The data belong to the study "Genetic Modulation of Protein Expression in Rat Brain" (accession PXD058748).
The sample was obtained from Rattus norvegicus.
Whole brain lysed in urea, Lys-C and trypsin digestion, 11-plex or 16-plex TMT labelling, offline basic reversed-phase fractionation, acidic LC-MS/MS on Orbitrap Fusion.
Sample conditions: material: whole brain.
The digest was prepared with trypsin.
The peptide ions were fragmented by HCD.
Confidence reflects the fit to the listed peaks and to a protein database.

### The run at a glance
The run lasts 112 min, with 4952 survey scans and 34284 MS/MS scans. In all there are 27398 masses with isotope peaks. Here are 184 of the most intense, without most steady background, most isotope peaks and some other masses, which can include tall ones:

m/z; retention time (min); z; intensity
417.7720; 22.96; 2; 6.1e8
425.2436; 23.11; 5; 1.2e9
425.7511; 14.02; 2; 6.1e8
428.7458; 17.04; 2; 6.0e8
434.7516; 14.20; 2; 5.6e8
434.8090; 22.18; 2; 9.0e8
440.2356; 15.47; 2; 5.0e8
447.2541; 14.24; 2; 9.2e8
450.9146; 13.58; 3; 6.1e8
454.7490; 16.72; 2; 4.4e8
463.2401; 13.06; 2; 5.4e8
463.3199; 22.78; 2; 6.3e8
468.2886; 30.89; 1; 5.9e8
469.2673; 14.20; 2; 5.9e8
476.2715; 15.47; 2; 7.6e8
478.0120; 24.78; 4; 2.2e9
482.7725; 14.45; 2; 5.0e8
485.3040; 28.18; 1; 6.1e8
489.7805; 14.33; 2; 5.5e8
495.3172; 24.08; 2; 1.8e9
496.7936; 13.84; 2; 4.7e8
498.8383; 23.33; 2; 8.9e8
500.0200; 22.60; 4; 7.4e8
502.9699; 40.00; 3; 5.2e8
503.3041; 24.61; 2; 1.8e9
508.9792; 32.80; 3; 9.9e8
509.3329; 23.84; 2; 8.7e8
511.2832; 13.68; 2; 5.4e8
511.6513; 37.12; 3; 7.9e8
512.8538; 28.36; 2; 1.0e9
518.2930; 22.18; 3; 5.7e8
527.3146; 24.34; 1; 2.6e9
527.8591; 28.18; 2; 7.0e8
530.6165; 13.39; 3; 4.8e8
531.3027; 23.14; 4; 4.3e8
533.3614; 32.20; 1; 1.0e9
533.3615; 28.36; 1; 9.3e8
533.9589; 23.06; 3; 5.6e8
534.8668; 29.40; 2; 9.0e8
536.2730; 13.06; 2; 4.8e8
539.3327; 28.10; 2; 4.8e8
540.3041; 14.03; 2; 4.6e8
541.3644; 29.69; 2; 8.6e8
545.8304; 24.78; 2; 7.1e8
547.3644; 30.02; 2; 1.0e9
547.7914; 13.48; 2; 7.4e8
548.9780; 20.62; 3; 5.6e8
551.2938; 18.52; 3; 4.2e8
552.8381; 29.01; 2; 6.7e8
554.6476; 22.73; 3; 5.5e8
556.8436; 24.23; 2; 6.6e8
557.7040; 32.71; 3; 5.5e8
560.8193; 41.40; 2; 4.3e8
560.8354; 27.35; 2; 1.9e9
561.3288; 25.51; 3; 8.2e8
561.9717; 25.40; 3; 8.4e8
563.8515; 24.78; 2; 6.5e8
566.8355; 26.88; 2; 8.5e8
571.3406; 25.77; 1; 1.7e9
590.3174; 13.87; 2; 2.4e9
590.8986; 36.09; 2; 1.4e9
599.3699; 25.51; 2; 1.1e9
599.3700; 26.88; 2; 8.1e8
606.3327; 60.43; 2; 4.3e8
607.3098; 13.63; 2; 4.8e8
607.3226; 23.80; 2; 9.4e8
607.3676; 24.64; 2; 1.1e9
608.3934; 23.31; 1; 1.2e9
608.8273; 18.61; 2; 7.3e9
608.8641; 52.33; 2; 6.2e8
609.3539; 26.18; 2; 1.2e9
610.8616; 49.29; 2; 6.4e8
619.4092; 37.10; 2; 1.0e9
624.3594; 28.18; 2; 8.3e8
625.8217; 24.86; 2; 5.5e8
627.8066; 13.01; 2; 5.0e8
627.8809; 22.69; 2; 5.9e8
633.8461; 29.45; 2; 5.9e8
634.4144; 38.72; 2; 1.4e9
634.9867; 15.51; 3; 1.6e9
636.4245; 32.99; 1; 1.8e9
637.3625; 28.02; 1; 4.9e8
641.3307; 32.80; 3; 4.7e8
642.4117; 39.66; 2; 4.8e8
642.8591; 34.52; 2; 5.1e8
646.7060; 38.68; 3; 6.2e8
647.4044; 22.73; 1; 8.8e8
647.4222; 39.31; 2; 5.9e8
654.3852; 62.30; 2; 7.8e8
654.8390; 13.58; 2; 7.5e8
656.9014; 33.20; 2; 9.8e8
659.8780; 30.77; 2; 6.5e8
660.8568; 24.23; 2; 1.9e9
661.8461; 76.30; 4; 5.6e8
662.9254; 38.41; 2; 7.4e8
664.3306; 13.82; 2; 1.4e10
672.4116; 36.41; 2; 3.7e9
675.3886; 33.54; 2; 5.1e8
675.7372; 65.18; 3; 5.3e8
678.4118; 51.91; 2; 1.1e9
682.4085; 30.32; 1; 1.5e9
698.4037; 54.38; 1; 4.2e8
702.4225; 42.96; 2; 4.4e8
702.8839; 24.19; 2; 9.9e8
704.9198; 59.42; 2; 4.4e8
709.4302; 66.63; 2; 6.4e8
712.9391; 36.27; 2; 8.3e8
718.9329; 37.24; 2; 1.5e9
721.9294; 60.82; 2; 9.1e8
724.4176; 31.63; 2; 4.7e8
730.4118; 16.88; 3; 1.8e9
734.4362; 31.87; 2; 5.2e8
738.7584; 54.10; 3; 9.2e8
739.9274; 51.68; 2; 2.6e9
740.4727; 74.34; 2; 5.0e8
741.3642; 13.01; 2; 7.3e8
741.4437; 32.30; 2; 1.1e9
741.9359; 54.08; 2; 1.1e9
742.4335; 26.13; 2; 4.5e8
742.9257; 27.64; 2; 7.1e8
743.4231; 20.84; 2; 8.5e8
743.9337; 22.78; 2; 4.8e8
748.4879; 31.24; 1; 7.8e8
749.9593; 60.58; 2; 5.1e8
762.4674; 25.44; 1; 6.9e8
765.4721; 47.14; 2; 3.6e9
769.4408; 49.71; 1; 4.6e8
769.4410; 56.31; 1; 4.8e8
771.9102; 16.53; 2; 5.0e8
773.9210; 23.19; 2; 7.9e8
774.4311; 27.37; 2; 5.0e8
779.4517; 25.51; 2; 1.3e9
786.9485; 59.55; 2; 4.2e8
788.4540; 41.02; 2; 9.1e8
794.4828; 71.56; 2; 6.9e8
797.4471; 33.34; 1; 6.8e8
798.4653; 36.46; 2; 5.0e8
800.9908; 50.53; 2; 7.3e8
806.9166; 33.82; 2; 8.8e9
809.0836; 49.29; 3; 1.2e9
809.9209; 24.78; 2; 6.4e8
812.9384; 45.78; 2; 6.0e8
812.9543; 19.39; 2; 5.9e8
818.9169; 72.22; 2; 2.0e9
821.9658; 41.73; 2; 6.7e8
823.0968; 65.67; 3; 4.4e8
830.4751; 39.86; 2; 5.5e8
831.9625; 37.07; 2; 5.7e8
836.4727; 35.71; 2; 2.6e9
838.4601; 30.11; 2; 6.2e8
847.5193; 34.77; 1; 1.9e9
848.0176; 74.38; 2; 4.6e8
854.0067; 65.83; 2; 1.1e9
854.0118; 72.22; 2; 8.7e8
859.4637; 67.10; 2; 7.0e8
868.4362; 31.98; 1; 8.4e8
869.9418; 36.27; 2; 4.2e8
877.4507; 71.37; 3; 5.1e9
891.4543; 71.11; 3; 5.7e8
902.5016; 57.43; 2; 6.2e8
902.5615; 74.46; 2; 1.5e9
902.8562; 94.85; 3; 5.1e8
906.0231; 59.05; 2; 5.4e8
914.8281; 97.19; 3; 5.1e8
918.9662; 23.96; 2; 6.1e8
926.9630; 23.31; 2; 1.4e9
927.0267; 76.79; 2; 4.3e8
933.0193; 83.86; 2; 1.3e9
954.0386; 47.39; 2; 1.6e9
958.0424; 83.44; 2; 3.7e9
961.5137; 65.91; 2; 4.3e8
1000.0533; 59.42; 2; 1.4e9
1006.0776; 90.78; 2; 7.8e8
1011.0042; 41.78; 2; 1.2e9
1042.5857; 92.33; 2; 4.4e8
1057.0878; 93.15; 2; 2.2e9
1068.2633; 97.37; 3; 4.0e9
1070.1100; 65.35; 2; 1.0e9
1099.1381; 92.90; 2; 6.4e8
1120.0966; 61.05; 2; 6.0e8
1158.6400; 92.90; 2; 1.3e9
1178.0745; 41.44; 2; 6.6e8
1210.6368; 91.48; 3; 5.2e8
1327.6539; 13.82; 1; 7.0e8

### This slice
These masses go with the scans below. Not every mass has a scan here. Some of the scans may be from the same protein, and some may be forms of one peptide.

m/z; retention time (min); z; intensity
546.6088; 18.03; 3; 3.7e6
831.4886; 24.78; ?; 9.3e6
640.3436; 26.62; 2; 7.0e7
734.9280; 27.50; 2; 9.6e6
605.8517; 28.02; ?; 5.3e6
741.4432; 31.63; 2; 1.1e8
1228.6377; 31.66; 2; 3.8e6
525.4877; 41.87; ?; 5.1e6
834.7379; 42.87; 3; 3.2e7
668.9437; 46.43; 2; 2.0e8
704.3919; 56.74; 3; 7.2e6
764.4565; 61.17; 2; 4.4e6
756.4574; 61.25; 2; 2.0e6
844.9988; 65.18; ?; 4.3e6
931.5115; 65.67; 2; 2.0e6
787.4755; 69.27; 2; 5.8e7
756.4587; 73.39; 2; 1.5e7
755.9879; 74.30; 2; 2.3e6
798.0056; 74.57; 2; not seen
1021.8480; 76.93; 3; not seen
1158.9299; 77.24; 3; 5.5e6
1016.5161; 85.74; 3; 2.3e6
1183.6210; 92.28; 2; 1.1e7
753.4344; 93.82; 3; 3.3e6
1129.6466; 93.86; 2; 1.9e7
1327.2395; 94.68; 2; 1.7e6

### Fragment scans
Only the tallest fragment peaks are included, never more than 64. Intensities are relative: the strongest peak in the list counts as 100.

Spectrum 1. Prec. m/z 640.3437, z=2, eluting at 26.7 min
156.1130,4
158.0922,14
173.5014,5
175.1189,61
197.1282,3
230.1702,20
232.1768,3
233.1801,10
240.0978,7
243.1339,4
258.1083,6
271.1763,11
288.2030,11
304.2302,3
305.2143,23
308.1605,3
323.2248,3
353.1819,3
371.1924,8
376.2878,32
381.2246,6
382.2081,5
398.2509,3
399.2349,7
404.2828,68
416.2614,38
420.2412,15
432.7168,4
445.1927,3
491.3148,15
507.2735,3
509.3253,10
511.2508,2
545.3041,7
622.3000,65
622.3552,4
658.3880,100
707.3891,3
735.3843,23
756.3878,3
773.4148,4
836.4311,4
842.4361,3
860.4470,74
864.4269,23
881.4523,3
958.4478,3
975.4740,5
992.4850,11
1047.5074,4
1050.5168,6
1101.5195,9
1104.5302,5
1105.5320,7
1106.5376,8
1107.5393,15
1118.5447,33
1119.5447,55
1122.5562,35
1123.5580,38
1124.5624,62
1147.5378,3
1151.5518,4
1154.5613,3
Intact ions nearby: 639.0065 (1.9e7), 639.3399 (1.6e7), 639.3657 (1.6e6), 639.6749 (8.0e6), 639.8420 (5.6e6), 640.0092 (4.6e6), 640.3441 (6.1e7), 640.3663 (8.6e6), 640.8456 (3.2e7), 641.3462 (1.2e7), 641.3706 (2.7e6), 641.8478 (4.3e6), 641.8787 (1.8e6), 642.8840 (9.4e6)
Fragment annotation:
175.1189	y1+
288.2030	y2+
416.2614	y3+
545.3041	y4+
658.3880	y5+
773.4148	y6+
860.4470	y7+
420.2412	b1+
507.2735	b2+
622.3000	b3+
735.3843	b4+
864.4269	b5+
992.4850	b6+
158.0922	y1-NH3+
271.1763	y2-NH3+
398.2509	y3-H2O+
399.2349	y3-NH3+
756.3878	y6-NH3+
842.4361	y7-H2O+
707.3891	a4+
836.4311	a5+
240.0978	int(EQ-H2O)
243.1339	int(IE)
258.1083	int(EQ)
353.1819	int(IEQ-H2O)
371.1924	int(IEQ)
445.1927	int(SDIE)
305.2143	intact tag
Sequences that fit:
1. [TMTpro]-DSDIEQLR (99%)

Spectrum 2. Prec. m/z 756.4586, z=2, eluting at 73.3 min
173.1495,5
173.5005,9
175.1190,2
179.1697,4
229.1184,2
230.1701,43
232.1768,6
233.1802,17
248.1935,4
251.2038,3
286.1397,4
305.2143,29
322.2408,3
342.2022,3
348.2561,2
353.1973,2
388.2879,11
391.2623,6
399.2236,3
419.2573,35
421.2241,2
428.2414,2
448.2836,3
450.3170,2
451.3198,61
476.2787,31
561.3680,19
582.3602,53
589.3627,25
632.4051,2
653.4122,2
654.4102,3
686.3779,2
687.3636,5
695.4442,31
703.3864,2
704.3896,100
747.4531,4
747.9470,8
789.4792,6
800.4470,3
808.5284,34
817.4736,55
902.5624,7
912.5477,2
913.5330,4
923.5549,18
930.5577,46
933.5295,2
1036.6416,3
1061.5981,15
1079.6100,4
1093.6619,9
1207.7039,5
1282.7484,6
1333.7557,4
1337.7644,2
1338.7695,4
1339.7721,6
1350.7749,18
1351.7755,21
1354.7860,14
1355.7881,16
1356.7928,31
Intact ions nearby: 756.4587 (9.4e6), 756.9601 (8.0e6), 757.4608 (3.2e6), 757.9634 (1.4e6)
Fragment annotation:
451.3198	y1+
582.3602	y2+
695.4442	y3+
808.5284	y4+
923.5549	y5+
1036.6416	y6+
1093.6619	y7+
419.2573	b1+
476.2787	b2+
589.3627	b3+
704.3896	b4+
817.4736	b5+
930.5577	b6+
1061.5981	b7+
686.3779	b4-H2O+
687.3636	b4-NH3+
800.4470	b5-NH3+
912.5477	b6-H2O+
913.5330	b6-NH3+
391.2623	a1+
448.2836	a2+
561.3680	a3+
789.4792	a5+
902.5624	a6+
747.4531	precursor-H2O++
747.9470	precursor-NH3++
229.1184	int(ID)
286.1397	int(GID)
342.2022	int(IDL)
399.2236	int(GIDL)
305.2143	intact tag
Sequences that fit:
1. [TMTpro]-NGIDLLMK[TMTpro] (99%)

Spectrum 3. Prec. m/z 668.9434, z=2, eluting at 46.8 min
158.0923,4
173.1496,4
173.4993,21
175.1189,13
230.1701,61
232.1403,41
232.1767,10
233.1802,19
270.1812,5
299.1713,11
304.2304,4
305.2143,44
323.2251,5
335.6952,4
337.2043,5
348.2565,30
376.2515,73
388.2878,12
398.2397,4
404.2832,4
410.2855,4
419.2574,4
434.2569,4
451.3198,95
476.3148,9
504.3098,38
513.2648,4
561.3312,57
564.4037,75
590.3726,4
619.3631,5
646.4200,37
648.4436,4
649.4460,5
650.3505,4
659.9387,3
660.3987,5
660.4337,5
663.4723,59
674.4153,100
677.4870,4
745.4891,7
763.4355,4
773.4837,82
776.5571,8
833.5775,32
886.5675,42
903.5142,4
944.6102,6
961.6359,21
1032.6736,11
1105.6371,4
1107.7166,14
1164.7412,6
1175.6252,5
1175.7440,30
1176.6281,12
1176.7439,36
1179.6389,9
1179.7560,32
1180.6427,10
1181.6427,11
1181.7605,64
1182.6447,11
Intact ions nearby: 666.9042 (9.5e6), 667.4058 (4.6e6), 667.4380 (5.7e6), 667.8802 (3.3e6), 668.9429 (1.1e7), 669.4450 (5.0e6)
Fragment annotation:
451.3198	y1+
564.4037	y2+
663.4723	y3+
776.5571	y4+
833.5775	y5+
961.6359	y6+
376.2515	b1+
504.3098	b2+
561.3312	b3+
674.4153	b4+
773.4837	b5+
886.5675	b6+
944.6102	y6-NH3+
348.2565	a1+
476.3148	a2+
646.4200	a4+
745.4891	a5+
659.9387	precursor-H2O++
660.4337	precursor-NH3++
270.1812	int(GIV)
299.1713	int(QGI)
398.2397	int(QGIV)
305.2143	intact tag
Sequences that fit:
1. [TMTpro]-AQGIVLK[TMTpro] (99%)

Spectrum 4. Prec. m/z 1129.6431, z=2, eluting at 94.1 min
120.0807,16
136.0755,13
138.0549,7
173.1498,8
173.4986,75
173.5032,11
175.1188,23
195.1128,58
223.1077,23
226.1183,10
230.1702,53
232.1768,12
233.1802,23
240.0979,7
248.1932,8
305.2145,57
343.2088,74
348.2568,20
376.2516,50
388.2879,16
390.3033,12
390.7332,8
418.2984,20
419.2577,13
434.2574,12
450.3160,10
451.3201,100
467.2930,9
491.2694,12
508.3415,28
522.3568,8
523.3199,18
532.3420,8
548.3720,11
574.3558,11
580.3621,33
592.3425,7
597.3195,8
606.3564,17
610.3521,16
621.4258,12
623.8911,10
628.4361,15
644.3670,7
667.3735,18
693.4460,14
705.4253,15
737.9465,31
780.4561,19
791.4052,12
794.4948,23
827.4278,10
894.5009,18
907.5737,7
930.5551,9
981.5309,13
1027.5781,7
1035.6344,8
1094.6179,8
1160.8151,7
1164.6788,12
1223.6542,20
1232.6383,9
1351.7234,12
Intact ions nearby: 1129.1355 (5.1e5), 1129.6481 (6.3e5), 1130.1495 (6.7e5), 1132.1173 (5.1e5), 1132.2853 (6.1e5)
Fragment annotation:
451.3201	y1+
580.3621	y2+
693.4460	y3+
794.4948	y4+
907.5737	y5+
1035.6344	y6+
1164.6788	y7+
376.2516	b1+
523.3199	b2+
610.3521	b3+
667.3735	b4+
780.4561	b5+
894.5009	b6+
981.5309	b7+
1094.6179	b8+
1223.6542	b9+
1351.7234	b10+
592.3425	b3-H2O+
348.2568	a1+
120.0807	immonium F
305.2145	intact tag
Sequences that fit:
1. [TMTpro]-AFSGLNSLEQLTLEK[TMTpro] (99%)

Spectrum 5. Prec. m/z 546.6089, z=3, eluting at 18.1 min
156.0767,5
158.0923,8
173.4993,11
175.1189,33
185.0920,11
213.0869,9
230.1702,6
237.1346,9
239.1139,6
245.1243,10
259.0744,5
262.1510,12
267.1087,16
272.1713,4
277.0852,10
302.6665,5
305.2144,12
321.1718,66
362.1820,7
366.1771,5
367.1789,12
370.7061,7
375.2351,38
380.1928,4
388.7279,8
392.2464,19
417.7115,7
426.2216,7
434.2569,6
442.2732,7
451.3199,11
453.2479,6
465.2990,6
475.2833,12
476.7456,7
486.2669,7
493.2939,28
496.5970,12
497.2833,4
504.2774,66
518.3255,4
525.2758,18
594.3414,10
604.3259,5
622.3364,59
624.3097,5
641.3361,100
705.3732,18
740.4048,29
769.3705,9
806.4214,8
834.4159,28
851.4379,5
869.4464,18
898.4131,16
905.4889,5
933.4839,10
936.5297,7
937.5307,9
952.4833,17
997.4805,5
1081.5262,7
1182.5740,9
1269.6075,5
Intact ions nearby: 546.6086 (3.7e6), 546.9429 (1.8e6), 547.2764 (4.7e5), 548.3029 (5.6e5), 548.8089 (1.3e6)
Fragment annotation:
175.1189	y1+
262.1510	y2+
375.2351	y3+
504.2774	y4+
641.3361	y5+
321.1718	y5++
740.4048	y6+
370.7061	y6++
869.4464	y7+
392.2464	b1+
493.2939	b2+
622.3364	b3+
769.3705	b4+
898.4131	b5+
997.4805	b6+
158.0923	y1-NH3+
245.1243	y2-NH3+
486.2669	y4-H2O+
624.3097	y5-NH3+
851.4379	y7-H2O+
426.2216	y7-H2O++
952.4833	y8-CH4SO+
1081.5262	y9-CH4SO+
1182.5740	y10-CH4SO+
475.2833	b2-H2O+
604.3259	b3-H2O+
705.3732	b4-CH4SO+
834.4159	b5-CH4SO+
933.4839	b6-CH4SO+
465.2990	a2+
594.3414	a3+
525.2758	precursor-CH4SO+++
237.1346	int(VH)
239.1139	int(HE-CO)
259.0744	int(EM[Oxidation]-H2O)
267.1087	int(HE)
277.0852	int(EM[Oxidation])
362.1820	int(HEL-H2O)
366.1771	int(EVH)
380.1928	int(HEL)
305.2144	intact tag
Sequences that fit:
1. [TMTpro]-STEM[Oxidation]EVHELSR (99%)

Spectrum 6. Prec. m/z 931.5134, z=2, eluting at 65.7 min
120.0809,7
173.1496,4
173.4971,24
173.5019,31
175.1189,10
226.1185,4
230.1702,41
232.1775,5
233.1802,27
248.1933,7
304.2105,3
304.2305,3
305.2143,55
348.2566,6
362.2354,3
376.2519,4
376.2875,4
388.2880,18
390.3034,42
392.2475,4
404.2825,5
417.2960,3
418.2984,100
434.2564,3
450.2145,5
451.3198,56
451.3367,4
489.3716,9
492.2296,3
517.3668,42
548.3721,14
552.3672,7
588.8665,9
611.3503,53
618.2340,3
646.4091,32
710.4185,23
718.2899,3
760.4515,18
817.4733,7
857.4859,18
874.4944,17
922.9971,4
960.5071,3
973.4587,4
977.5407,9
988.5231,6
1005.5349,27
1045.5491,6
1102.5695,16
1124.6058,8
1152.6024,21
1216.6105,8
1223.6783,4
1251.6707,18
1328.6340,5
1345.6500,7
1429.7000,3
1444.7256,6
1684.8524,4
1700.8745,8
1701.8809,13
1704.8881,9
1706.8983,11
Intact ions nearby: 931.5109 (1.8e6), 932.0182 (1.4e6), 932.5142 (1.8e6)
Fragment annotation:
451.3198	y1+
611.3503	y2+
710.4185	y3+
857.4859	y4+
988.5231	y5+
1045.5491	y6+
1102.5695	y7+
1216.6105	y8+
1345.6500	y9+
1444.7256	y10+
418.2984	b1+
517.3668	b2+
646.4091	b3+
760.4515	b4+
817.4733	b5+
874.4944	b6+
1005.5349	b7+
1152.6024	b8+
1251.6707	b9+
1328.6340	y9-NH3+
390.3034	a1+
489.3716	a2+
977.5407	a7+
1124.6058	a8+
1223.6783	a9+
922.9971	precursor-NH3++
120.0809	immonium F
305.2143	intact tag
Sequences that fit:
1. [TMTpro]-LVENGGMFVC[Carbamidomethyl]K[TMTpro] (99%)

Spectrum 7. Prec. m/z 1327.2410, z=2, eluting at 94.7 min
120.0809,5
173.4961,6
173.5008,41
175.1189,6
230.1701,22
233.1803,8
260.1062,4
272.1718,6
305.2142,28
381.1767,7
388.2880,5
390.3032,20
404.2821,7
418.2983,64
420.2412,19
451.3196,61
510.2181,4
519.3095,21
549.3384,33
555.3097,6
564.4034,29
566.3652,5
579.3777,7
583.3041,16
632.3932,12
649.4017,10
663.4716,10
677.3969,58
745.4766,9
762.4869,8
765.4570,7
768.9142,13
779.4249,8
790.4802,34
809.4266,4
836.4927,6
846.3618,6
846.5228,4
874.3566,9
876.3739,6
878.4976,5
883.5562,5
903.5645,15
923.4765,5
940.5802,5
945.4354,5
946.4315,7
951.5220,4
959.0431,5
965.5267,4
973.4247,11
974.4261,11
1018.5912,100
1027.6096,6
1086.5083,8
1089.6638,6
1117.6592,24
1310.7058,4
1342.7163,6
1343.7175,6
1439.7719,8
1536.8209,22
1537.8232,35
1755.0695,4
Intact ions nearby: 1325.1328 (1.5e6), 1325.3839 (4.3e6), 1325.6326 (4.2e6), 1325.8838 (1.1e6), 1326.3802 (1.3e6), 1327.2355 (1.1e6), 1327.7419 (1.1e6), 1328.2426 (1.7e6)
Fragment annotation:
451.3196	y1+
564.4034	y2+
663.4716	y3+
883.5562	y5+
940.5802	y6+
1027.6096	y7+
1342.7163	y10+
1439.7719	y11+
1536.8209	y12+
768.9142	y12++
418.2983	b1+
549.3384	b2+
677.3969	b3+
790.4802	b4+
903.5645	b5+
1018.5912	b6+
1117.6592	b7+
390.3032	a1+
649.4017	a3+
762.4869	a4+
1089.6638	a7+
260.1062	int(MQ)
381.1767	int(PPGE)
510.2181	int(PPGEE)
305.2142	intact tag
1343.7175	y10+ M+1
1537.8232	y12+ M+1
Sequences that fit:
1. [TMTpro]-IMQLLDVPPGEESGGYVIK[TMTpro] (99%)

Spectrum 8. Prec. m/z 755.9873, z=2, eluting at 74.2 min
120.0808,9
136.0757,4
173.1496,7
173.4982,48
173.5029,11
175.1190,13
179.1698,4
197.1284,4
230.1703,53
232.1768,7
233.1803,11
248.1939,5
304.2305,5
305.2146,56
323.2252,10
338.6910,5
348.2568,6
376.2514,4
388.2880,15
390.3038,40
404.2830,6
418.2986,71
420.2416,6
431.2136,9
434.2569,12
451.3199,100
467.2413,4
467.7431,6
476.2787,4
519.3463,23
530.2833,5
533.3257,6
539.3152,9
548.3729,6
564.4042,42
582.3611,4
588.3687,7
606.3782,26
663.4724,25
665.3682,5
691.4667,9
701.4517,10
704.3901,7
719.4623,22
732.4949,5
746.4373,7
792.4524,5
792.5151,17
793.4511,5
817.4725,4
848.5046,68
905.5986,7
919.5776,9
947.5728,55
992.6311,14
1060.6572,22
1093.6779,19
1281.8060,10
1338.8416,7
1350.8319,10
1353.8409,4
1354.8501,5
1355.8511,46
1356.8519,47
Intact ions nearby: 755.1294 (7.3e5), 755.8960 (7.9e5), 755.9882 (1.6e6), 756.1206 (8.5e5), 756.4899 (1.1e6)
Fragment annotation:
451.3199	y1+
564.4042	y2+
663.4724	y3+
792.5151	y4+
905.5986	y5+
992.6311	y6+
1093.6779	y7+
418.2986	b1+
519.3463	b2+
606.3782	b3+
719.4623	b4+
848.5046	b5+
947.5728	b6+
1060.6572	b7+
588.3687	b3-H2O+
701.4517	b4-H2O+
390.3038	a1+
691.4667	a4+
919.5776	a6+
431.2136	int(TSLE)
305.2146	intact tag
Sequences that fit:
1. [TMTpro]-ITSLEVIK[TMTpro] (99%)

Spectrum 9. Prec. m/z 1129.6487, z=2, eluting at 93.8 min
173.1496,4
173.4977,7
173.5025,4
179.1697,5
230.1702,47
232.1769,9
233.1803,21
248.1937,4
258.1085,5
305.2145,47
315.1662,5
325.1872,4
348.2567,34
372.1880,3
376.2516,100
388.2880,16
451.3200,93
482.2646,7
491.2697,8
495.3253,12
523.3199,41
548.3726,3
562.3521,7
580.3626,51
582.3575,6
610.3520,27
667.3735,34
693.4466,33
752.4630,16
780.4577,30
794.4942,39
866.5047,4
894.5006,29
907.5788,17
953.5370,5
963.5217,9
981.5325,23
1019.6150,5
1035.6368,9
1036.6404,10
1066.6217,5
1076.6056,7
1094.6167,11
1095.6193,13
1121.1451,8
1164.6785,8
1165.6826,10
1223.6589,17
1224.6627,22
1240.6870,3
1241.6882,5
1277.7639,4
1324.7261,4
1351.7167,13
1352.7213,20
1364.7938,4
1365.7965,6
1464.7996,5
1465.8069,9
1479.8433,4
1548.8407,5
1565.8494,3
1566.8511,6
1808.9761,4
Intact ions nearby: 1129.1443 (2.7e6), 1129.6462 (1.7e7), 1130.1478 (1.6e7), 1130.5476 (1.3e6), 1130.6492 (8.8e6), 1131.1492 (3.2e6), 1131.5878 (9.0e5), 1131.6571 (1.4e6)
Same precursor as scan 4 and at about the same time. Recurring here: that scan's b10+, y1+, y2+, y3+, y4+, y5+, y6+ and y7+.
Fragment annotation:
451.3200	y1+
580.3626	y2+
693.4466	y3+
794.4942	y4+
907.5788	y5+
1035.6368	y6+
1164.6785	y7+
1277.7639	y8+
1364.7938	y9+
376.2516	b1+
523.3199	b2+
610.3520	b3+
667.3735	b4+
780.4577	b5+
894.5006	b6+
981.5325	b7+
1094.6167	b8+
1223.6589	b9+
1351.7167	b10+
1464.7996	b11+
1565.8494	b12+
562.3521	y2-H2O+
963.5217	b7-H2O+
1076.6056	b8-H2O+
348.2567	a1+
495.3253	a2+
582.3575	a3+
752.4630	a5+
866.5047	a6+
953.5370	a7+
1066.6217	a8+
1121.1451	precursor-NH3++
258.1085	int(EQ)
315.1662	int(LNS)
372.1880	int(SGLN)
305.2145	intact tag
1036.6404	y6+ M+1
1095.6193	b8+ M+1
1165.6826	y7+ M+1
1224.6627	b9+ M+1
1352.7213	b10+ M+1
1365.7965	y9+ M+1
1465.8069	b11+ M+1
1566.8511	b12+ M+1
Sequences that fit:
1. [TMTpro]-AFSGLNSLEQLTLEK[TMTpro] (99%)

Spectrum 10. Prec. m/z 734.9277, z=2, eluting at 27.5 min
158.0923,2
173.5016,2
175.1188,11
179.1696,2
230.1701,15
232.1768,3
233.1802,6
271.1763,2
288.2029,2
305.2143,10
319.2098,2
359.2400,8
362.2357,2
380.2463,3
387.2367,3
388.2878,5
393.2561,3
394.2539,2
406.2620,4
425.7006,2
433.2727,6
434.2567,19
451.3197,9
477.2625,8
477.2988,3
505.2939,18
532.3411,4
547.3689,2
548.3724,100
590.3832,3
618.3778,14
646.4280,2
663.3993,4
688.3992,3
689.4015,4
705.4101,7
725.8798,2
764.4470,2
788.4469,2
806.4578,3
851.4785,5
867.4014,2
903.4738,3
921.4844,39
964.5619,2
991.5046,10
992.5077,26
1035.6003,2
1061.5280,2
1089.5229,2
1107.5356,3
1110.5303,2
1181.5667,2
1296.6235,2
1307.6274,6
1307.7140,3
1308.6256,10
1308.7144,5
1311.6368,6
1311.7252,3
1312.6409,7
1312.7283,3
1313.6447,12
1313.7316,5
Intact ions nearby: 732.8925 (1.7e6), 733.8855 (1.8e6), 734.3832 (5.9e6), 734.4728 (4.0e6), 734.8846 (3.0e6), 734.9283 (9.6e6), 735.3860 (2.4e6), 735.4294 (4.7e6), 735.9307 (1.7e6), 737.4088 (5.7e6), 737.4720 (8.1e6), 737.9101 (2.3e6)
Fragment annotation:
451.3197	y1+
548.3724	y2+
663.3993	y3+
764.4470	y4+
851.4785	y5+
964.5619	y6+
1035.6003	y7+
434.2567	b1+
505.2939	b2+
618.3778	b3+
705.4101	b4+
806.4578	b5+
921.4844	b6+
788.4469	b5-H2O+
903.4738	b6-H2O+
406.2620	a1+
477.2988	a2+
590.3832	a3+
305.2143	intact tag
Sequences that fit:
1. [TMTpro]-EALSTDPK[TMTpro] (99%)

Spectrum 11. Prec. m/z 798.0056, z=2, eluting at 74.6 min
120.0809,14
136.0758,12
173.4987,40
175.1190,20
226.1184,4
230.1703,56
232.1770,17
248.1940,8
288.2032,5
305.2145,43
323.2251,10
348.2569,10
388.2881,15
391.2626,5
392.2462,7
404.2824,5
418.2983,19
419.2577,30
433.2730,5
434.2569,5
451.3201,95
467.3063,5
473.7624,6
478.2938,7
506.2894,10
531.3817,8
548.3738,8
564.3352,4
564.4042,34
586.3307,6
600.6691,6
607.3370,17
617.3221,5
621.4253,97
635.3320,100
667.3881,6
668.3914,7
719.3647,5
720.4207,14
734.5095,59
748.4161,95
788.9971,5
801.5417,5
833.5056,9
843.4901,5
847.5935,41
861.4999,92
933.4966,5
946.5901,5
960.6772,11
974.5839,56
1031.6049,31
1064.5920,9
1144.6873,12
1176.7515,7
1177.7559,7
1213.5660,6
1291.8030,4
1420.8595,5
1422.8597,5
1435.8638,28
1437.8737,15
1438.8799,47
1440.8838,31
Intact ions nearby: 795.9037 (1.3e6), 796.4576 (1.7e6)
Fragment annotation:
451.3201	y1+
564.4042	y2+
621.4253	y3+
734.5095	y4+
847.5935	y5+
960.6772	y6+
1176.7515	y8+
419.2577	b1+
506.2894	b2+
635.3320	b3+
748.4161	b4+
861.4999	b5+
974.5839	b6+
1031.6049	b7+
1144.6873	b8+
617.3221	b3-H2O+
843.4901	b5-H2O+
391.2626	a1+
478.2938	a2+
607.3370	a3+
720.4207	a4+
833.5056	a5+
946.5901	a6+
788.9971	precursor-H2O++
305.2145	intact tag
1177.7559	y8+ M+1
Sequences that fit:
1. [TMTpro]-NSEILLGLK[TMTpro] (99%)

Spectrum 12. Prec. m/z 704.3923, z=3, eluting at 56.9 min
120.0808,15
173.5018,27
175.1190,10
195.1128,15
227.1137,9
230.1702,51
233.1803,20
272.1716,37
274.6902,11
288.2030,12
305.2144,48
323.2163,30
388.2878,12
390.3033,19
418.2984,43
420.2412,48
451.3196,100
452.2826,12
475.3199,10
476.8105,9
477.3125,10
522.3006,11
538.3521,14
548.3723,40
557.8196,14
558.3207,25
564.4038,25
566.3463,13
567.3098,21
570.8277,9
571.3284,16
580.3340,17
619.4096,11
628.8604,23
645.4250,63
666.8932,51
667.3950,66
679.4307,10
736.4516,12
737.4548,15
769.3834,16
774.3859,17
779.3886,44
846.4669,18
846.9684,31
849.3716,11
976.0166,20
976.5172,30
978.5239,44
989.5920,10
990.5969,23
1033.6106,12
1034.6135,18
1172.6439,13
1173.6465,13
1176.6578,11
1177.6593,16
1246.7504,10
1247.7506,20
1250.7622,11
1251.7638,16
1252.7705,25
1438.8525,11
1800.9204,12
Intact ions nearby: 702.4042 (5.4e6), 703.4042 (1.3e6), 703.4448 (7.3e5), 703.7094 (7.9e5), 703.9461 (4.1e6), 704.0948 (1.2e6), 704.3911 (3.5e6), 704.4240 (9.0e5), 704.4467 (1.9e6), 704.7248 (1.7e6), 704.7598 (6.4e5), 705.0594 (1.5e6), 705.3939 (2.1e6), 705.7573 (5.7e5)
Fragment annotation:
451.3196	y1+
564.4038	y2+
679.4307	y3+
666.8932	y9++
846.4669	y12++
420.2412	b1+
567.3098	b2+
779.3886	b4+
774.3859	b11++
120.0808	immonium F
305.2144	intact tag
667.3950	y9++ M+1
846.9684	y12++ M+1
Sequences that fit:
1. [TMTpro]-DFPDSRPAIEDLK[TMTpro] (85%)

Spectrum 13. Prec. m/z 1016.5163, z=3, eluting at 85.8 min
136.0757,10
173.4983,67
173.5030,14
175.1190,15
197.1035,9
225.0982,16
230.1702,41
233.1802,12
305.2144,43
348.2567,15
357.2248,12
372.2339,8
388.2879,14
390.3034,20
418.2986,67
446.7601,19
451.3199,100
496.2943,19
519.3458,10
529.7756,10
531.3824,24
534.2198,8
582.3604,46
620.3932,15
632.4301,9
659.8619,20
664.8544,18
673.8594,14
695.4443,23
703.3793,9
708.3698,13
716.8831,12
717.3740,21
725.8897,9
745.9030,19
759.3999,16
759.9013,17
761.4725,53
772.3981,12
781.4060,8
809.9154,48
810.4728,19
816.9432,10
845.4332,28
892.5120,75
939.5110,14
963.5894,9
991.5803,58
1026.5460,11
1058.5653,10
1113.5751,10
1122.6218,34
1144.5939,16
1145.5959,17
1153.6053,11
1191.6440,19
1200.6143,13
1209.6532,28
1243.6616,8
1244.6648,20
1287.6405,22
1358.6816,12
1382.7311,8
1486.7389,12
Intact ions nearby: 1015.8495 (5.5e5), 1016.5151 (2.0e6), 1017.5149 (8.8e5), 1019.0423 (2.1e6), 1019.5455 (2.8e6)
Fragment annotation:
451.3199	y1+
582.3604	y2+
695.4443	y3+
810.4728	y4+
939.5110	y5+
1026.5460	y6+
1113.5751	y7+
1200.6143	y8+
1287.6405	y9+
1358.6816	y10+
1486.7389	y12+
418.2986	b1+
531.3824	b2+
632.4301	b3+
761.4725	b4+
892.5120	b5+
991.5803	b6+
1122.6218	b7+
1209.6532	b8+
673.8594	b9++
717.3740	b10++
781.4060	b11++
809.9154	b12++
845.4332	b13++
1191.6440	b8-H2O+
664.8544	b9-H2O++
708.3698	b10-H2O++
772.3981	b11-H2O++
390.3034	a1+
963.5894	a6+
197.1035	int(SH-CO)
225.0982	int(SH)
305.2144	intact tag
Sequences that fit:
1. [TMTpro]-LLTEMVMSHSQGAASSSSEDLMK[TMTpro] (99%)

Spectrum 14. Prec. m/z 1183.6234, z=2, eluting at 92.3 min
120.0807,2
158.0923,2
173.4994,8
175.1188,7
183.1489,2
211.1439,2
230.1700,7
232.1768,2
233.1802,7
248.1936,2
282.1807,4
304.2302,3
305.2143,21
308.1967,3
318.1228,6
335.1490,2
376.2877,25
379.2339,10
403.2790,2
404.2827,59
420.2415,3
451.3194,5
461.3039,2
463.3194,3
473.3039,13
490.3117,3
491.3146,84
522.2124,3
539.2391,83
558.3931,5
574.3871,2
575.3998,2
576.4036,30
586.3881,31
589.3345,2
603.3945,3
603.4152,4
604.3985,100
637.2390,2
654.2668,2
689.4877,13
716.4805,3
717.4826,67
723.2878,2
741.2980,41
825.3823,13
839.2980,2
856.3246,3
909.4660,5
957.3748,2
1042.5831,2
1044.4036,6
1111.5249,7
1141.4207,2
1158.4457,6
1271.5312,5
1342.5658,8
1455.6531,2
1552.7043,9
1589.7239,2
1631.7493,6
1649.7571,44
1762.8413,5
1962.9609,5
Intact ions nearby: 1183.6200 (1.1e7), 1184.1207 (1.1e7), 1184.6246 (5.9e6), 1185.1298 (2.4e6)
Fragment annotation:
175.1188	y1+
335.1490	y2+
539.2391	y4+
654.2668	y5+
741.2980	y6+
856.3246	y7+
957.3748	y8+
1044.4036	y9+
1158.4457	y10+
1271.5312	y11+
1342.5658	y12+
1455.6531	y13+
1552.7043	y14+
1649.7571	y15+
825.3823	y15++
1762.8413	y16+
1962.9609	y18+
404.2827	b1+
491.3146	b2+
604.3985	b3+
717.4826	b4+
158.0923	y1-NH3+
318.1228	y2-NH3+
522.2124	y4-NH3+
637.2390	y5-NH3+
723.2878	y6-H2O+
839.2980	y7-NH3+
1141.4207	y10-NH3+
1631.7493	y15-H2O+
473.3039	b2-H2O+
586.3881	b3-H2O+
376.2877	a1+
463.3194	a2+
576.4036	a3+
689.4877	a4+
183.1489	int(IP-CO)
211.1439	int(IP)
282.1807	int(PIA)
308.1967	int(IPP)
379.2339	int(PPIA)
120.0807	immonium F
305.2143	intact tag
Sequences that fit:
1. [TMTpro]-VSIIPPIALNSTDSDGFC[Carbamidomethyl]R (99%)

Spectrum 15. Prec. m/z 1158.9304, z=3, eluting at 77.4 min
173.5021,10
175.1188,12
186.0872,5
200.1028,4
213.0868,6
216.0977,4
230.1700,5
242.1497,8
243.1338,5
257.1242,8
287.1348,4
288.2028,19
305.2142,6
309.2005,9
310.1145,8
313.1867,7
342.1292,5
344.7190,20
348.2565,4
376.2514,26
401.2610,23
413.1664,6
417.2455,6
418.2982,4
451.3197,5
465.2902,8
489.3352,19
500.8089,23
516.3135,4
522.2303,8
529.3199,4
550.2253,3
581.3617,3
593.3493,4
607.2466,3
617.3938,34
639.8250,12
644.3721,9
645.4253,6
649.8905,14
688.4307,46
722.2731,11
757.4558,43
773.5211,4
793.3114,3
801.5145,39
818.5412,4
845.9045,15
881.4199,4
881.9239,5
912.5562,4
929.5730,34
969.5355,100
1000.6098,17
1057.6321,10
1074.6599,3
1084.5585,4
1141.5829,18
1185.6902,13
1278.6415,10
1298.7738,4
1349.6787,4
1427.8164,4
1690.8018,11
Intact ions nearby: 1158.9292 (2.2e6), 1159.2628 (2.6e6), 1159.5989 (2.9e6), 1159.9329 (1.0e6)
Fragment annotation:
175.1188	y1+
288.2028	y2+
417.2455	y3+
516.3135	y4+
644.3721	y6+
757.4558	y7+
969.5355	y9+
1084.5585	y10+
1141.5829	y11+
1278.6415	y12+
639.8250	y12++
1349.6787	y13+
1690.8018	y16+
845.9045	y16++
881.4199	y17++
376.2514	b1+
489.3352	b2+
617.3938	b3+
688.4307	b4+
801.5145	b5+
929.5730	b6+
1000.6098	b7+
1057.6321	b8+
1185.6902	b9+
1298.7738	b10+
1427.8164	b11+
348.2565	a1+
773.5211	a5+
186.0872	int(GQ)
200.1028	int(QA)
213.0868	int(PD)
216.0977	int(SQ)
242.1497	int(LQ)
243.1338	int(LE)
257.1242	int(QAG)
287.1348	int(SQA)
310.1145	int(HGD)
313.1867	int(LQA)
342.1292	int(PDE)
413.1664	int(APDE)
550.2253	int(PDEAH)
607.2466	int(PDEAHG)
305.2142	intact tag
881.9239	y17++ M+1
Sequences that fit:
1. [TMTpro]-ALQALQAGQLESQAAPDEAHGDPDLGAVELR (99%)

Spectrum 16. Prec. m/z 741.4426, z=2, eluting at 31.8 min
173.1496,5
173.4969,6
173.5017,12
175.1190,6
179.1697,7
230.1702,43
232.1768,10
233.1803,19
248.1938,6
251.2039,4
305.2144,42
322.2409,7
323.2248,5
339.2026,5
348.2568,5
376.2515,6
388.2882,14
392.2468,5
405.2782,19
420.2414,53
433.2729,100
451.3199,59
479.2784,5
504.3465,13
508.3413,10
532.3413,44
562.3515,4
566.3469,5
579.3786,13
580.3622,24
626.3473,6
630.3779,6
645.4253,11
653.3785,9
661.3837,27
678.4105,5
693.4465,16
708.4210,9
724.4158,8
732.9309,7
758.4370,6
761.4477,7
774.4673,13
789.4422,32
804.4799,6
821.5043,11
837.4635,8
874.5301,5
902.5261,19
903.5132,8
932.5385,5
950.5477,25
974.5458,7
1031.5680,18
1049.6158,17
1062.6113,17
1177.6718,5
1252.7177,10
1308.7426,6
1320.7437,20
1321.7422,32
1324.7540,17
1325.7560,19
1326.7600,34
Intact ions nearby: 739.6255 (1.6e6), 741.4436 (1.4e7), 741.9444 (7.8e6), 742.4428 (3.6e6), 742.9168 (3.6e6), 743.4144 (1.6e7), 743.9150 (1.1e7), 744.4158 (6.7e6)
Fragment annotation:
451.3199	y1+
580.3622	y2+
693.4465	y3+
821.5043	y4+
950.5477	y5+
1049.6158	y6+
433.2729	b1+
532.3413	b2+
661.3837	b3+
789.4422	b4+
902.5261	b5+
1031.5680	b6+
562.3515	y2-H2O+
804.4799	y4-NH3+
932.5385	y5-H2O+
405.2782	a1+
504.3465	a2+
761.4477	a4+
874.5301	a5+
732.9309	precursor-NH3++
305.2144	intact tag
Sequences that fit:
1. [TMTpro]-QVEQLEK[TMTpro] (90%)

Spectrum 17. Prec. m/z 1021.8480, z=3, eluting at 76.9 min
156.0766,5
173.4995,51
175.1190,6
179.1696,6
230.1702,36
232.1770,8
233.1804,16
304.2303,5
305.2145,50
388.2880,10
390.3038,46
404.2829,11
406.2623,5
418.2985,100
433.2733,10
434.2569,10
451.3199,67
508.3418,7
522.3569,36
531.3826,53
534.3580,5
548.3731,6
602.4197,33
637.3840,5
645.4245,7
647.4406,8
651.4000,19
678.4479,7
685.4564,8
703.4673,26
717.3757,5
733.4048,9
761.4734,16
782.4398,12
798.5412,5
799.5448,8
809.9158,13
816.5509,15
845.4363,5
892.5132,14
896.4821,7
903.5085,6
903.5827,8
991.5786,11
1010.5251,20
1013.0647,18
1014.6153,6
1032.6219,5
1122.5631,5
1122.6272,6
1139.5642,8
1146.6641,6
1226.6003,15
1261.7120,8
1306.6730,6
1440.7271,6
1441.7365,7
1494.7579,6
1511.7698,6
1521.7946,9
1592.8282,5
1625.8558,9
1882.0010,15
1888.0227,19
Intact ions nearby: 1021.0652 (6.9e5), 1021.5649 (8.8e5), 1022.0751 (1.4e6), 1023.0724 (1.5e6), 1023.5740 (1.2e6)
Relative to scan 13, this peptide measures about 16.00 Da heavier. Shared peaks include that scan's b4+, b5+, b6+, b7+, b10++, b12++, b13++ and y1+.
Fragment annotation:
451.3199	y1+
418.2985	b1+
531.3826	b2+
761.4734	b4+
892.5132	b5+
991.5786	b6+
1122.6272	b7+
717.3757	b10++
809.9158	b12++
845.4363	b13++
534.3580	y2-CH4SO+
647.4406	y3-CH4SO+
390.3038	a1+
305.2145	intact tag
Sequences that fit:
1. [TMTpro]-LLTEMVMSHSQGAASSSSEDLM[Oxidation]K[TMTpro] (90%)
Likely interfering peptide: [TMTpro]-ILATLSENNMEAK[TMTpro], 2+, precursor 1021.57. Ions: y2+ 522.3569, b3+ 602.4197, y3+ 651.4000, b4+ 703.4673, y4+ 782.4398, b5+ 816.5509, y5+ 896.4821, b6+ 903.5827, y6+ 1010.5251, b7+ 1032.6219, y7+ 1139.5642, b8+ 1146.6641, y8+ 1226.6003, y10+ 1440.7271, y11+ 1511.7698

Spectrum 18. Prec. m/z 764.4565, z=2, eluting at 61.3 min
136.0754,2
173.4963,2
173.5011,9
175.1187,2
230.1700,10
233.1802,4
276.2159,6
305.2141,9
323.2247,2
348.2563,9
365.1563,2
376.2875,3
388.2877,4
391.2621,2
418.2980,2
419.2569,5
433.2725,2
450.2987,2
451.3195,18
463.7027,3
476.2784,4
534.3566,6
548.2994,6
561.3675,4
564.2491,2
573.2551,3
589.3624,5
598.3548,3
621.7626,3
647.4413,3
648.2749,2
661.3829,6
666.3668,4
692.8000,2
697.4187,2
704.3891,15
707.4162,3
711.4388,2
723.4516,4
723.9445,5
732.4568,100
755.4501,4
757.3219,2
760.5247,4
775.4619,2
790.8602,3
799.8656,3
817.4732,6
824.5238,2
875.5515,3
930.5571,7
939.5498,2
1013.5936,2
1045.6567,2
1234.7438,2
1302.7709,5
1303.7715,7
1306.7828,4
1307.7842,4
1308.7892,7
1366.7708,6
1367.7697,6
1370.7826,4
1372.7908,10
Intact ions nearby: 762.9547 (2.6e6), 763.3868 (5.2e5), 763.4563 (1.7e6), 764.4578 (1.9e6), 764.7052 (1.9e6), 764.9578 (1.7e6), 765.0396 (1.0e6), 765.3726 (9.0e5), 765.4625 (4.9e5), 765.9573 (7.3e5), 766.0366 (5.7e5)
Against scan 2, the neutral mass is about 16.00 Da heavier. Shared peaks include that scan's b1+, b2+, b3+, b4+, b5+, b6+ and y1+. Shifted by that mass: that scan's y2+ to 598.3548, y3+ to 711.4388, y4+ to 824.5238, y5+ to 939.5498.
Fragment annotation:
451.3195	y1+
598.3548	y2+
711.4388	y3+
824.5238	y4+
939.5498	y5+
419.2569	b1+
476.2784	b2+
589.3624	b3+
704.3891	b4+
817.4732	b5+
930.5571	b6+
534.3566	y2-CH4SO+
647.4413	y3-CH4SO+
760.5247	y4-CH4SO+
875.5515	y5-CH4SO+
1045.6567	y7-CH4SO+
1013.5936	b7-CH4SO+
391.2621	a1+
561.3675	a3+
732.4568	precursor-CH4SO++
755.4501	precursor-H2O++
305.2141	intact tag
Sequences that fit:
1. [TMTpro]-NGIDLLM[Oxidation]K[TMTpro] (99%)

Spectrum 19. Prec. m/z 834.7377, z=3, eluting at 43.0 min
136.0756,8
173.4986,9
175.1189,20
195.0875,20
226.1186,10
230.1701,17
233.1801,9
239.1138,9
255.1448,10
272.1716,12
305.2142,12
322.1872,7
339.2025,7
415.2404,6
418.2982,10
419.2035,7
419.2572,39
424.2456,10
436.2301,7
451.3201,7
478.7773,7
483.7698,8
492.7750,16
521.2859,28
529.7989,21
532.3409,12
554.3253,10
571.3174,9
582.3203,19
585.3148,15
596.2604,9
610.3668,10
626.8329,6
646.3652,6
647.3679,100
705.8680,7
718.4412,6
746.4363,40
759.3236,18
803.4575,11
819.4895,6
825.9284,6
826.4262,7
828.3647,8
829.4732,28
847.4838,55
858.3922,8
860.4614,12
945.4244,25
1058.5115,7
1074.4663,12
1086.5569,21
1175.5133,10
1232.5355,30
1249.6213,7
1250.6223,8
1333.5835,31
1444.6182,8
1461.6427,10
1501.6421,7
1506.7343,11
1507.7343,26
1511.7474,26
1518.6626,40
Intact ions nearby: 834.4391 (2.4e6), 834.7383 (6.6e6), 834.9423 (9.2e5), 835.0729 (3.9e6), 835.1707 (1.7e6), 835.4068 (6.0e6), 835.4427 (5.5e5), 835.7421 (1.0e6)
Fragment annotation:
175.1189	y1+
322.1872	y2+
436.2301	y3+
596.2604	y4+
759.3236	y5+
858.3922	y6+
945.4244	y7+
1074.4663	y8+
1175.5133	y9+
1232.5355	y10+
1333.5835	y11+
1461.6427	y12+
1518.6626	y13+
828.3647	y14++
419.2572	b2+
532.3409	b3+
647.3679	b4+
746.4363	b5+
847.4838	b6+
492.7750	b7++
521.2859	b8++
585.3148	b9++
419.2035	y3-NH3+
1444.6182	y12-NH3+
1501.6421	y13-NH3+
829.4732	b6-H2O+
483.7698	b7-H2O++
626.8329	b10-H2O++
705.8680	b12-H2O++
718.4412	a5+
819.4895	a6+
195.0875	int(HG)
239.1138	int(TH)
136.0756	immonium Y
305.2142	intact tag
Sequences that fit:
1. [TMTpro]-GGLDVTHGQTGTESVYC[Carbamidomethyl]NFR (99%)
Likely interfering peptide: [TMTpro]-NYPESYPQLPR, 2+, precursor 834.44. Ions: y2+ 272.1716, b2+ 582.3203, y5+ 610.3668, y7+ 860.4614, b6+ 1058.5115, y9+ 1086.5569, y10+ 1249.6213

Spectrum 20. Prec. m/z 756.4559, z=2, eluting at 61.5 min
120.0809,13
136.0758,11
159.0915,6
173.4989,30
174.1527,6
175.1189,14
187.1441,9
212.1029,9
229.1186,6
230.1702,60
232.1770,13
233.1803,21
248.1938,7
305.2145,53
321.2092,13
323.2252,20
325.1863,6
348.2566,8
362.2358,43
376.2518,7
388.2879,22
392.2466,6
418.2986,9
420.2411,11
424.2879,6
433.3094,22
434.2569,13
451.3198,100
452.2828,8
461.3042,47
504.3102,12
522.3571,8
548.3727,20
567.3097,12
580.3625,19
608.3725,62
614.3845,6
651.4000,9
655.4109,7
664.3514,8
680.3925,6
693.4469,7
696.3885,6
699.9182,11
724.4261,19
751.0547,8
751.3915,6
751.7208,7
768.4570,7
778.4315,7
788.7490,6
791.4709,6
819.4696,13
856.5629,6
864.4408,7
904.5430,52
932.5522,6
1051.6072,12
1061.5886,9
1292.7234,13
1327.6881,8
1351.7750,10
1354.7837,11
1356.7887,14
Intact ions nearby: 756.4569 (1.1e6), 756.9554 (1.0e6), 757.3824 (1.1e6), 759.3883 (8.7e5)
Fragment annotation:
451.3198	y1+
580.3625	y2+
693.4469	y3+
904.5430	y5+
1051.6072	y6+
362.2358	b1+
461.3042	b2+
608.3725	b3+
819.4696	b5+
932.5522	b6+
1061.5886	b7+
433.3094	a2+
791.4709	a5+
325.1863	int(PNI)
120.0809	immonium F
305.2145	intact tag
Sequences that fit:
1. [TMTpro]-GVFPNIEK[TMTpro] (99%)

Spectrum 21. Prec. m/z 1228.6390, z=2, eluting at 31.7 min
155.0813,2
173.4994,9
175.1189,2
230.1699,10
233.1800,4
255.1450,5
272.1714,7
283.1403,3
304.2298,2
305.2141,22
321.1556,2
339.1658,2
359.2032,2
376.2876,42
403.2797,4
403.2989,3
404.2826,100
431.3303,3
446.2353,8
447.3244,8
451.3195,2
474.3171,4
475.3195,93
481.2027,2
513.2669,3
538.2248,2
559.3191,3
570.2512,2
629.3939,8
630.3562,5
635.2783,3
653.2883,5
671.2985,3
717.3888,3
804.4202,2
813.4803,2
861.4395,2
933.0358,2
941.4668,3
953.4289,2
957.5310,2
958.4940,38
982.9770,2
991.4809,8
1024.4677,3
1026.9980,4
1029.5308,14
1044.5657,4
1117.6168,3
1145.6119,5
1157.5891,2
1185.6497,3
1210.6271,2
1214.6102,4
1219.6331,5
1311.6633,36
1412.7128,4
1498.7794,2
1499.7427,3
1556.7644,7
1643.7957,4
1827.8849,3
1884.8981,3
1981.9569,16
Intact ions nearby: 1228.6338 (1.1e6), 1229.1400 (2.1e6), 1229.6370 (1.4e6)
Fragment annotation:
175.1189	y1+
272.1714	y2+
359.2032	y3+
446.2353	y4+
559.3191	y5+
630.3562	y6+
717.3888	y7+
804.4202	y8+
861.4395	y9+
958.4940	y10+
1029.5308	y11+
1157.5891	y12+
1214.6102	y13+
1311.6633	y14+
1412.7128	y15+
1499.7427	y16+
1556.7644	y17+
1643.7957	y18+
1827.8849	y20+
1884.8981	y21+
1981.9569	y22+
991.4809	y22++
1026.9980	y23++
404.2826	b1+
475.3195	b2+
629.3939	b4+
813.4803	b6+
957.5310	b8+
1044.5657	b9+
1145.6119	b10+
1498.7794	b14+
255.1450	y2-NH3+
941.4668	y10-NH3+
982.9770	y22-NH3++
376.2876	a1+
447.3244	a2+
1117.6168	a10+
1219.6331	precursor-H2O++
155.0813	int(PG)
283.1403	int(PGQ)
339.1658	int(PGPS)
513.2669	int(PGSSAL)
305.2141	intact tag
Sequences that fit:
1. [TMTpro]-VAPGPSSGSTPGQAPGSSALSSPR (99%)

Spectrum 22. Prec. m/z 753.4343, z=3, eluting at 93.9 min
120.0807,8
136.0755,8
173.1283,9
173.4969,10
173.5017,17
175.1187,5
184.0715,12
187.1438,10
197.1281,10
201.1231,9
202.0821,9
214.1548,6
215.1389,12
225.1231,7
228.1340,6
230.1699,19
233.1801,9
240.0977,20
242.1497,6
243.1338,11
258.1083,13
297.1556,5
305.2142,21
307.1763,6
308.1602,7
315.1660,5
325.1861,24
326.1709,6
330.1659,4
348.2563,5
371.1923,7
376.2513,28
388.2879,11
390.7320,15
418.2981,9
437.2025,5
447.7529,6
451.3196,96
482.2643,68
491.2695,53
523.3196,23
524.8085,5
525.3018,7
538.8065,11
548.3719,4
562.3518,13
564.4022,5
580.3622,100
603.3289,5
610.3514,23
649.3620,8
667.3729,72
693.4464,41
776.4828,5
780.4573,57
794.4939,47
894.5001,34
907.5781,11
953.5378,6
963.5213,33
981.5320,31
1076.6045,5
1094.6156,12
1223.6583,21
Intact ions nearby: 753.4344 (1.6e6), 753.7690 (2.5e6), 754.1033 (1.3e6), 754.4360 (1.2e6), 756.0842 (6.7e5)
Same neutral mass as scan 9, at another charge and at about the same time. Shared peaks include that scan's b7+, b8+, b9+, y1+, y2+, y3+, y4+ and y5+.
Fragment annotation:
451.3196	y1+
580.3622	y2+
693.4464	y3+
794.4939	y4+
907.5781	y5+
376.2513	b1+
523.3196	b2+
610.3514	b3+
667.3729	b4+
780.4573	b5+
894.5001	b6+
981.5320	b7+
1094.6156	b8+
1223.6583	b9+
562.3518	y2-H2O+
776.4828	y4-H2O+
649.3620	b4-H2O+
963.5213	b7-H2O+
1076.6045	b8-H2O+
348.2563	a1+
953.5378	a7+
173.1283	int(SL-CO)
184.0715	int(NS-H2O)
187.1438	int(LT-CO)
197.1281	int(LT-H2O)
201.1231	int(SL)
202.0821	int(NS)
214.1548	int(QL-CO)
215.1389	int(LT)
225.1231	int(LE-H2O)
228.1340	int(LN)
240.0977	int(EQ-H2O)
242.1497	int(QL)
243.1338	int(LE)
258.1083	int(EQ)
297.1556	int(LNS-H2O)
315.1660	int(LNS)
330.1659	int(SLE)
371.1923	int(LEQ)
120.0807	immonium F
305.2142	intact tag
Sequences that fit:
1. [TMTpro]-AFSGLNSLEQLTLEK[TMTpro] (99%)

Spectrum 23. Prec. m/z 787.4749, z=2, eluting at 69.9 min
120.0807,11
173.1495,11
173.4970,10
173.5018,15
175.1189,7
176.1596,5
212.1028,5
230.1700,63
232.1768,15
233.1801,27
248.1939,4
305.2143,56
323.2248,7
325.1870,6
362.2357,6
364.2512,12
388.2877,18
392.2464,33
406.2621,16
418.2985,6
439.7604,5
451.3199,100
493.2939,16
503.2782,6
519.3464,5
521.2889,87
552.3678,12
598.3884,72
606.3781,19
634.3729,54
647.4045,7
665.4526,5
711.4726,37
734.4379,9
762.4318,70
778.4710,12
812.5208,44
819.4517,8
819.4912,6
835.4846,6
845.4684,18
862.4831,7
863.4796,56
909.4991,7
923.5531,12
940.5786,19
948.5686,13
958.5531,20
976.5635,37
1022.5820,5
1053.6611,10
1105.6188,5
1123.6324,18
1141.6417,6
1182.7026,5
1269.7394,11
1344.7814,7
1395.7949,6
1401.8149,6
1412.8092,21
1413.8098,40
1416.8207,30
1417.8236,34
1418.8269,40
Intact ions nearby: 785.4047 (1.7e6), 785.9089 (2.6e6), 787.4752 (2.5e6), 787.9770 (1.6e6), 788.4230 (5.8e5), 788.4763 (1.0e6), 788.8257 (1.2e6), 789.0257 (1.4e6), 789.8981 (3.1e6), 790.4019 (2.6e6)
Fragment annotation:
451.3199	y1+
598.3884	y2+
711.4726	y3+
812.5208	y4+
940.5786	y5+
1053.6611	y6+
1182.7026	y7+
392.2464	b1+
521.2889	b2+
634.3729	b3+
762.4318	b4+
863.4796	b5+
976.5635	b6+
1123.6324	b7+
923.5531	y5-NH3+
503.2782	b2-H2O+
845.4684	b5-H2O+
958.5531	b6-H2O+
1105.6188	b7-H2O+
364.2512	a1+
493.2939	a2+
606.3781	a3+
734.4379	a4+
835.4846	a5+
948.5686	a6+
778.4710	precursor-H2O++
120.0807	immonium F
305.2143	intact tag
Sequences that fit:
1. [TMTpro]-SEIQTLFK[TMTpro] (99%)

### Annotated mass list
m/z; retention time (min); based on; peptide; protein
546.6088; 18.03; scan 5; [TMTpro]-STEM[Oxidation]EVHELSR; Phactr1
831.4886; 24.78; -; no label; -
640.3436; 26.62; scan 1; [TMTpro]-DSDIEQLR; Rock2
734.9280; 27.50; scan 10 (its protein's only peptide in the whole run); [TMTpro]-EALSTDPK[TMTpro]; Matk (rests on one peptide)
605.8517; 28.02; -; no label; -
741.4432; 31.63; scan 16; [TMTpro]-QVEQLEK[TMTpro]; -
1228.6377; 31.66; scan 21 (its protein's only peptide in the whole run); [TMTpro]-VAPGPSSGSTPGQAPGSSALSSPR; Nav1 (rests on one peptide)
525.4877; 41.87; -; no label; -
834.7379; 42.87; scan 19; [TMTpro]-GGLDVTHGQTGTESVYC[Carbamidomethyl]NFR; Rap1gap
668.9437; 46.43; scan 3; [TMTpro]-AQGIVLK[TMTpro]; Arpc5l
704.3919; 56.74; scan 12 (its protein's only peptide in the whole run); [TMTpro]-DFPDSRPAIEDLK[TMTpro]; Anapc2 (rests on one peptide)
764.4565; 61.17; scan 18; [TMTpro]-NGIDLLM[Oxidation]K[TMTpro]; Arpc5l
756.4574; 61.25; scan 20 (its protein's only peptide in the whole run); [TMTpro]-GVFPNIEK[TMTpro]; Dzip3 (rests on one peptide)
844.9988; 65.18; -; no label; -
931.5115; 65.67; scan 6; [TMTpro]-LVENGGMFVC[Carbamidomethyl]K[TMTpro]; Supt5h
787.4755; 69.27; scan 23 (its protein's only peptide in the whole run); [TMTpro]-SEIQTLFK[TMTpro]; Arfgap2 (rests on one peptide)
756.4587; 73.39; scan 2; [TMTpro]-NGIDLLMK[TMTpro]; Arpc5l
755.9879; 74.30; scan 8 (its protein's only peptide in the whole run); [TMTpro]-ITSLEVIK[TMTpro]; Pf4 (rests on one peptide)
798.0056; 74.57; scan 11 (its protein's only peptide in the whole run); [TMTpro]-NSEILLGLK[TMTpro]; Gpx6 (rests on one peptide)
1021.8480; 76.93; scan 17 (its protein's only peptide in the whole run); [TMTpro]-LLTEMVMSHSQGAASSSSEDLM[Oxidation]K[TMTpro]; Gga1 (rests on one peptide)
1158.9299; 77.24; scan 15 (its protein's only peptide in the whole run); [TMTpro]-ALQALQAGQLESQAAPDEAHGDPDLGAVELR; Pkn1 (rests on one peptide)
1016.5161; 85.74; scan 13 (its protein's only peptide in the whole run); [TMTpro]-LLTEMVMSHSQGAASSSSEDLMK[TMTpro]; Gga1 (rests on one peptide)
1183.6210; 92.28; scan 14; [TMTpro]-VSIIPPIALNSTDSDGFC[Carbamidomethyl]R; Dgkh
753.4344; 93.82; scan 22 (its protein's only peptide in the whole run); [TMTpro]-AFSGLNSLEQLTLEK[TMTpro]; Lingo1 (rests on one peptide)
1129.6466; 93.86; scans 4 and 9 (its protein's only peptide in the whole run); [TMTpro]-AFSGLNSLEQLTLEK[TMTpro]; Lingo1 (rests on one peptide)
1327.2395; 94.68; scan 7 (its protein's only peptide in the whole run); [TMTpro]-IMQLLDVPPGEESGGYVIK[TMTpro]; Farsb (rests on one peptide)

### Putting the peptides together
- Scans 2, 3 and 18: 2 peptides of Actin-related protein 2/3 complex subunit 5-like protein (Arpc5l, A1L108). These scans cover residues 77-83 and 103-110 of its 153 residues.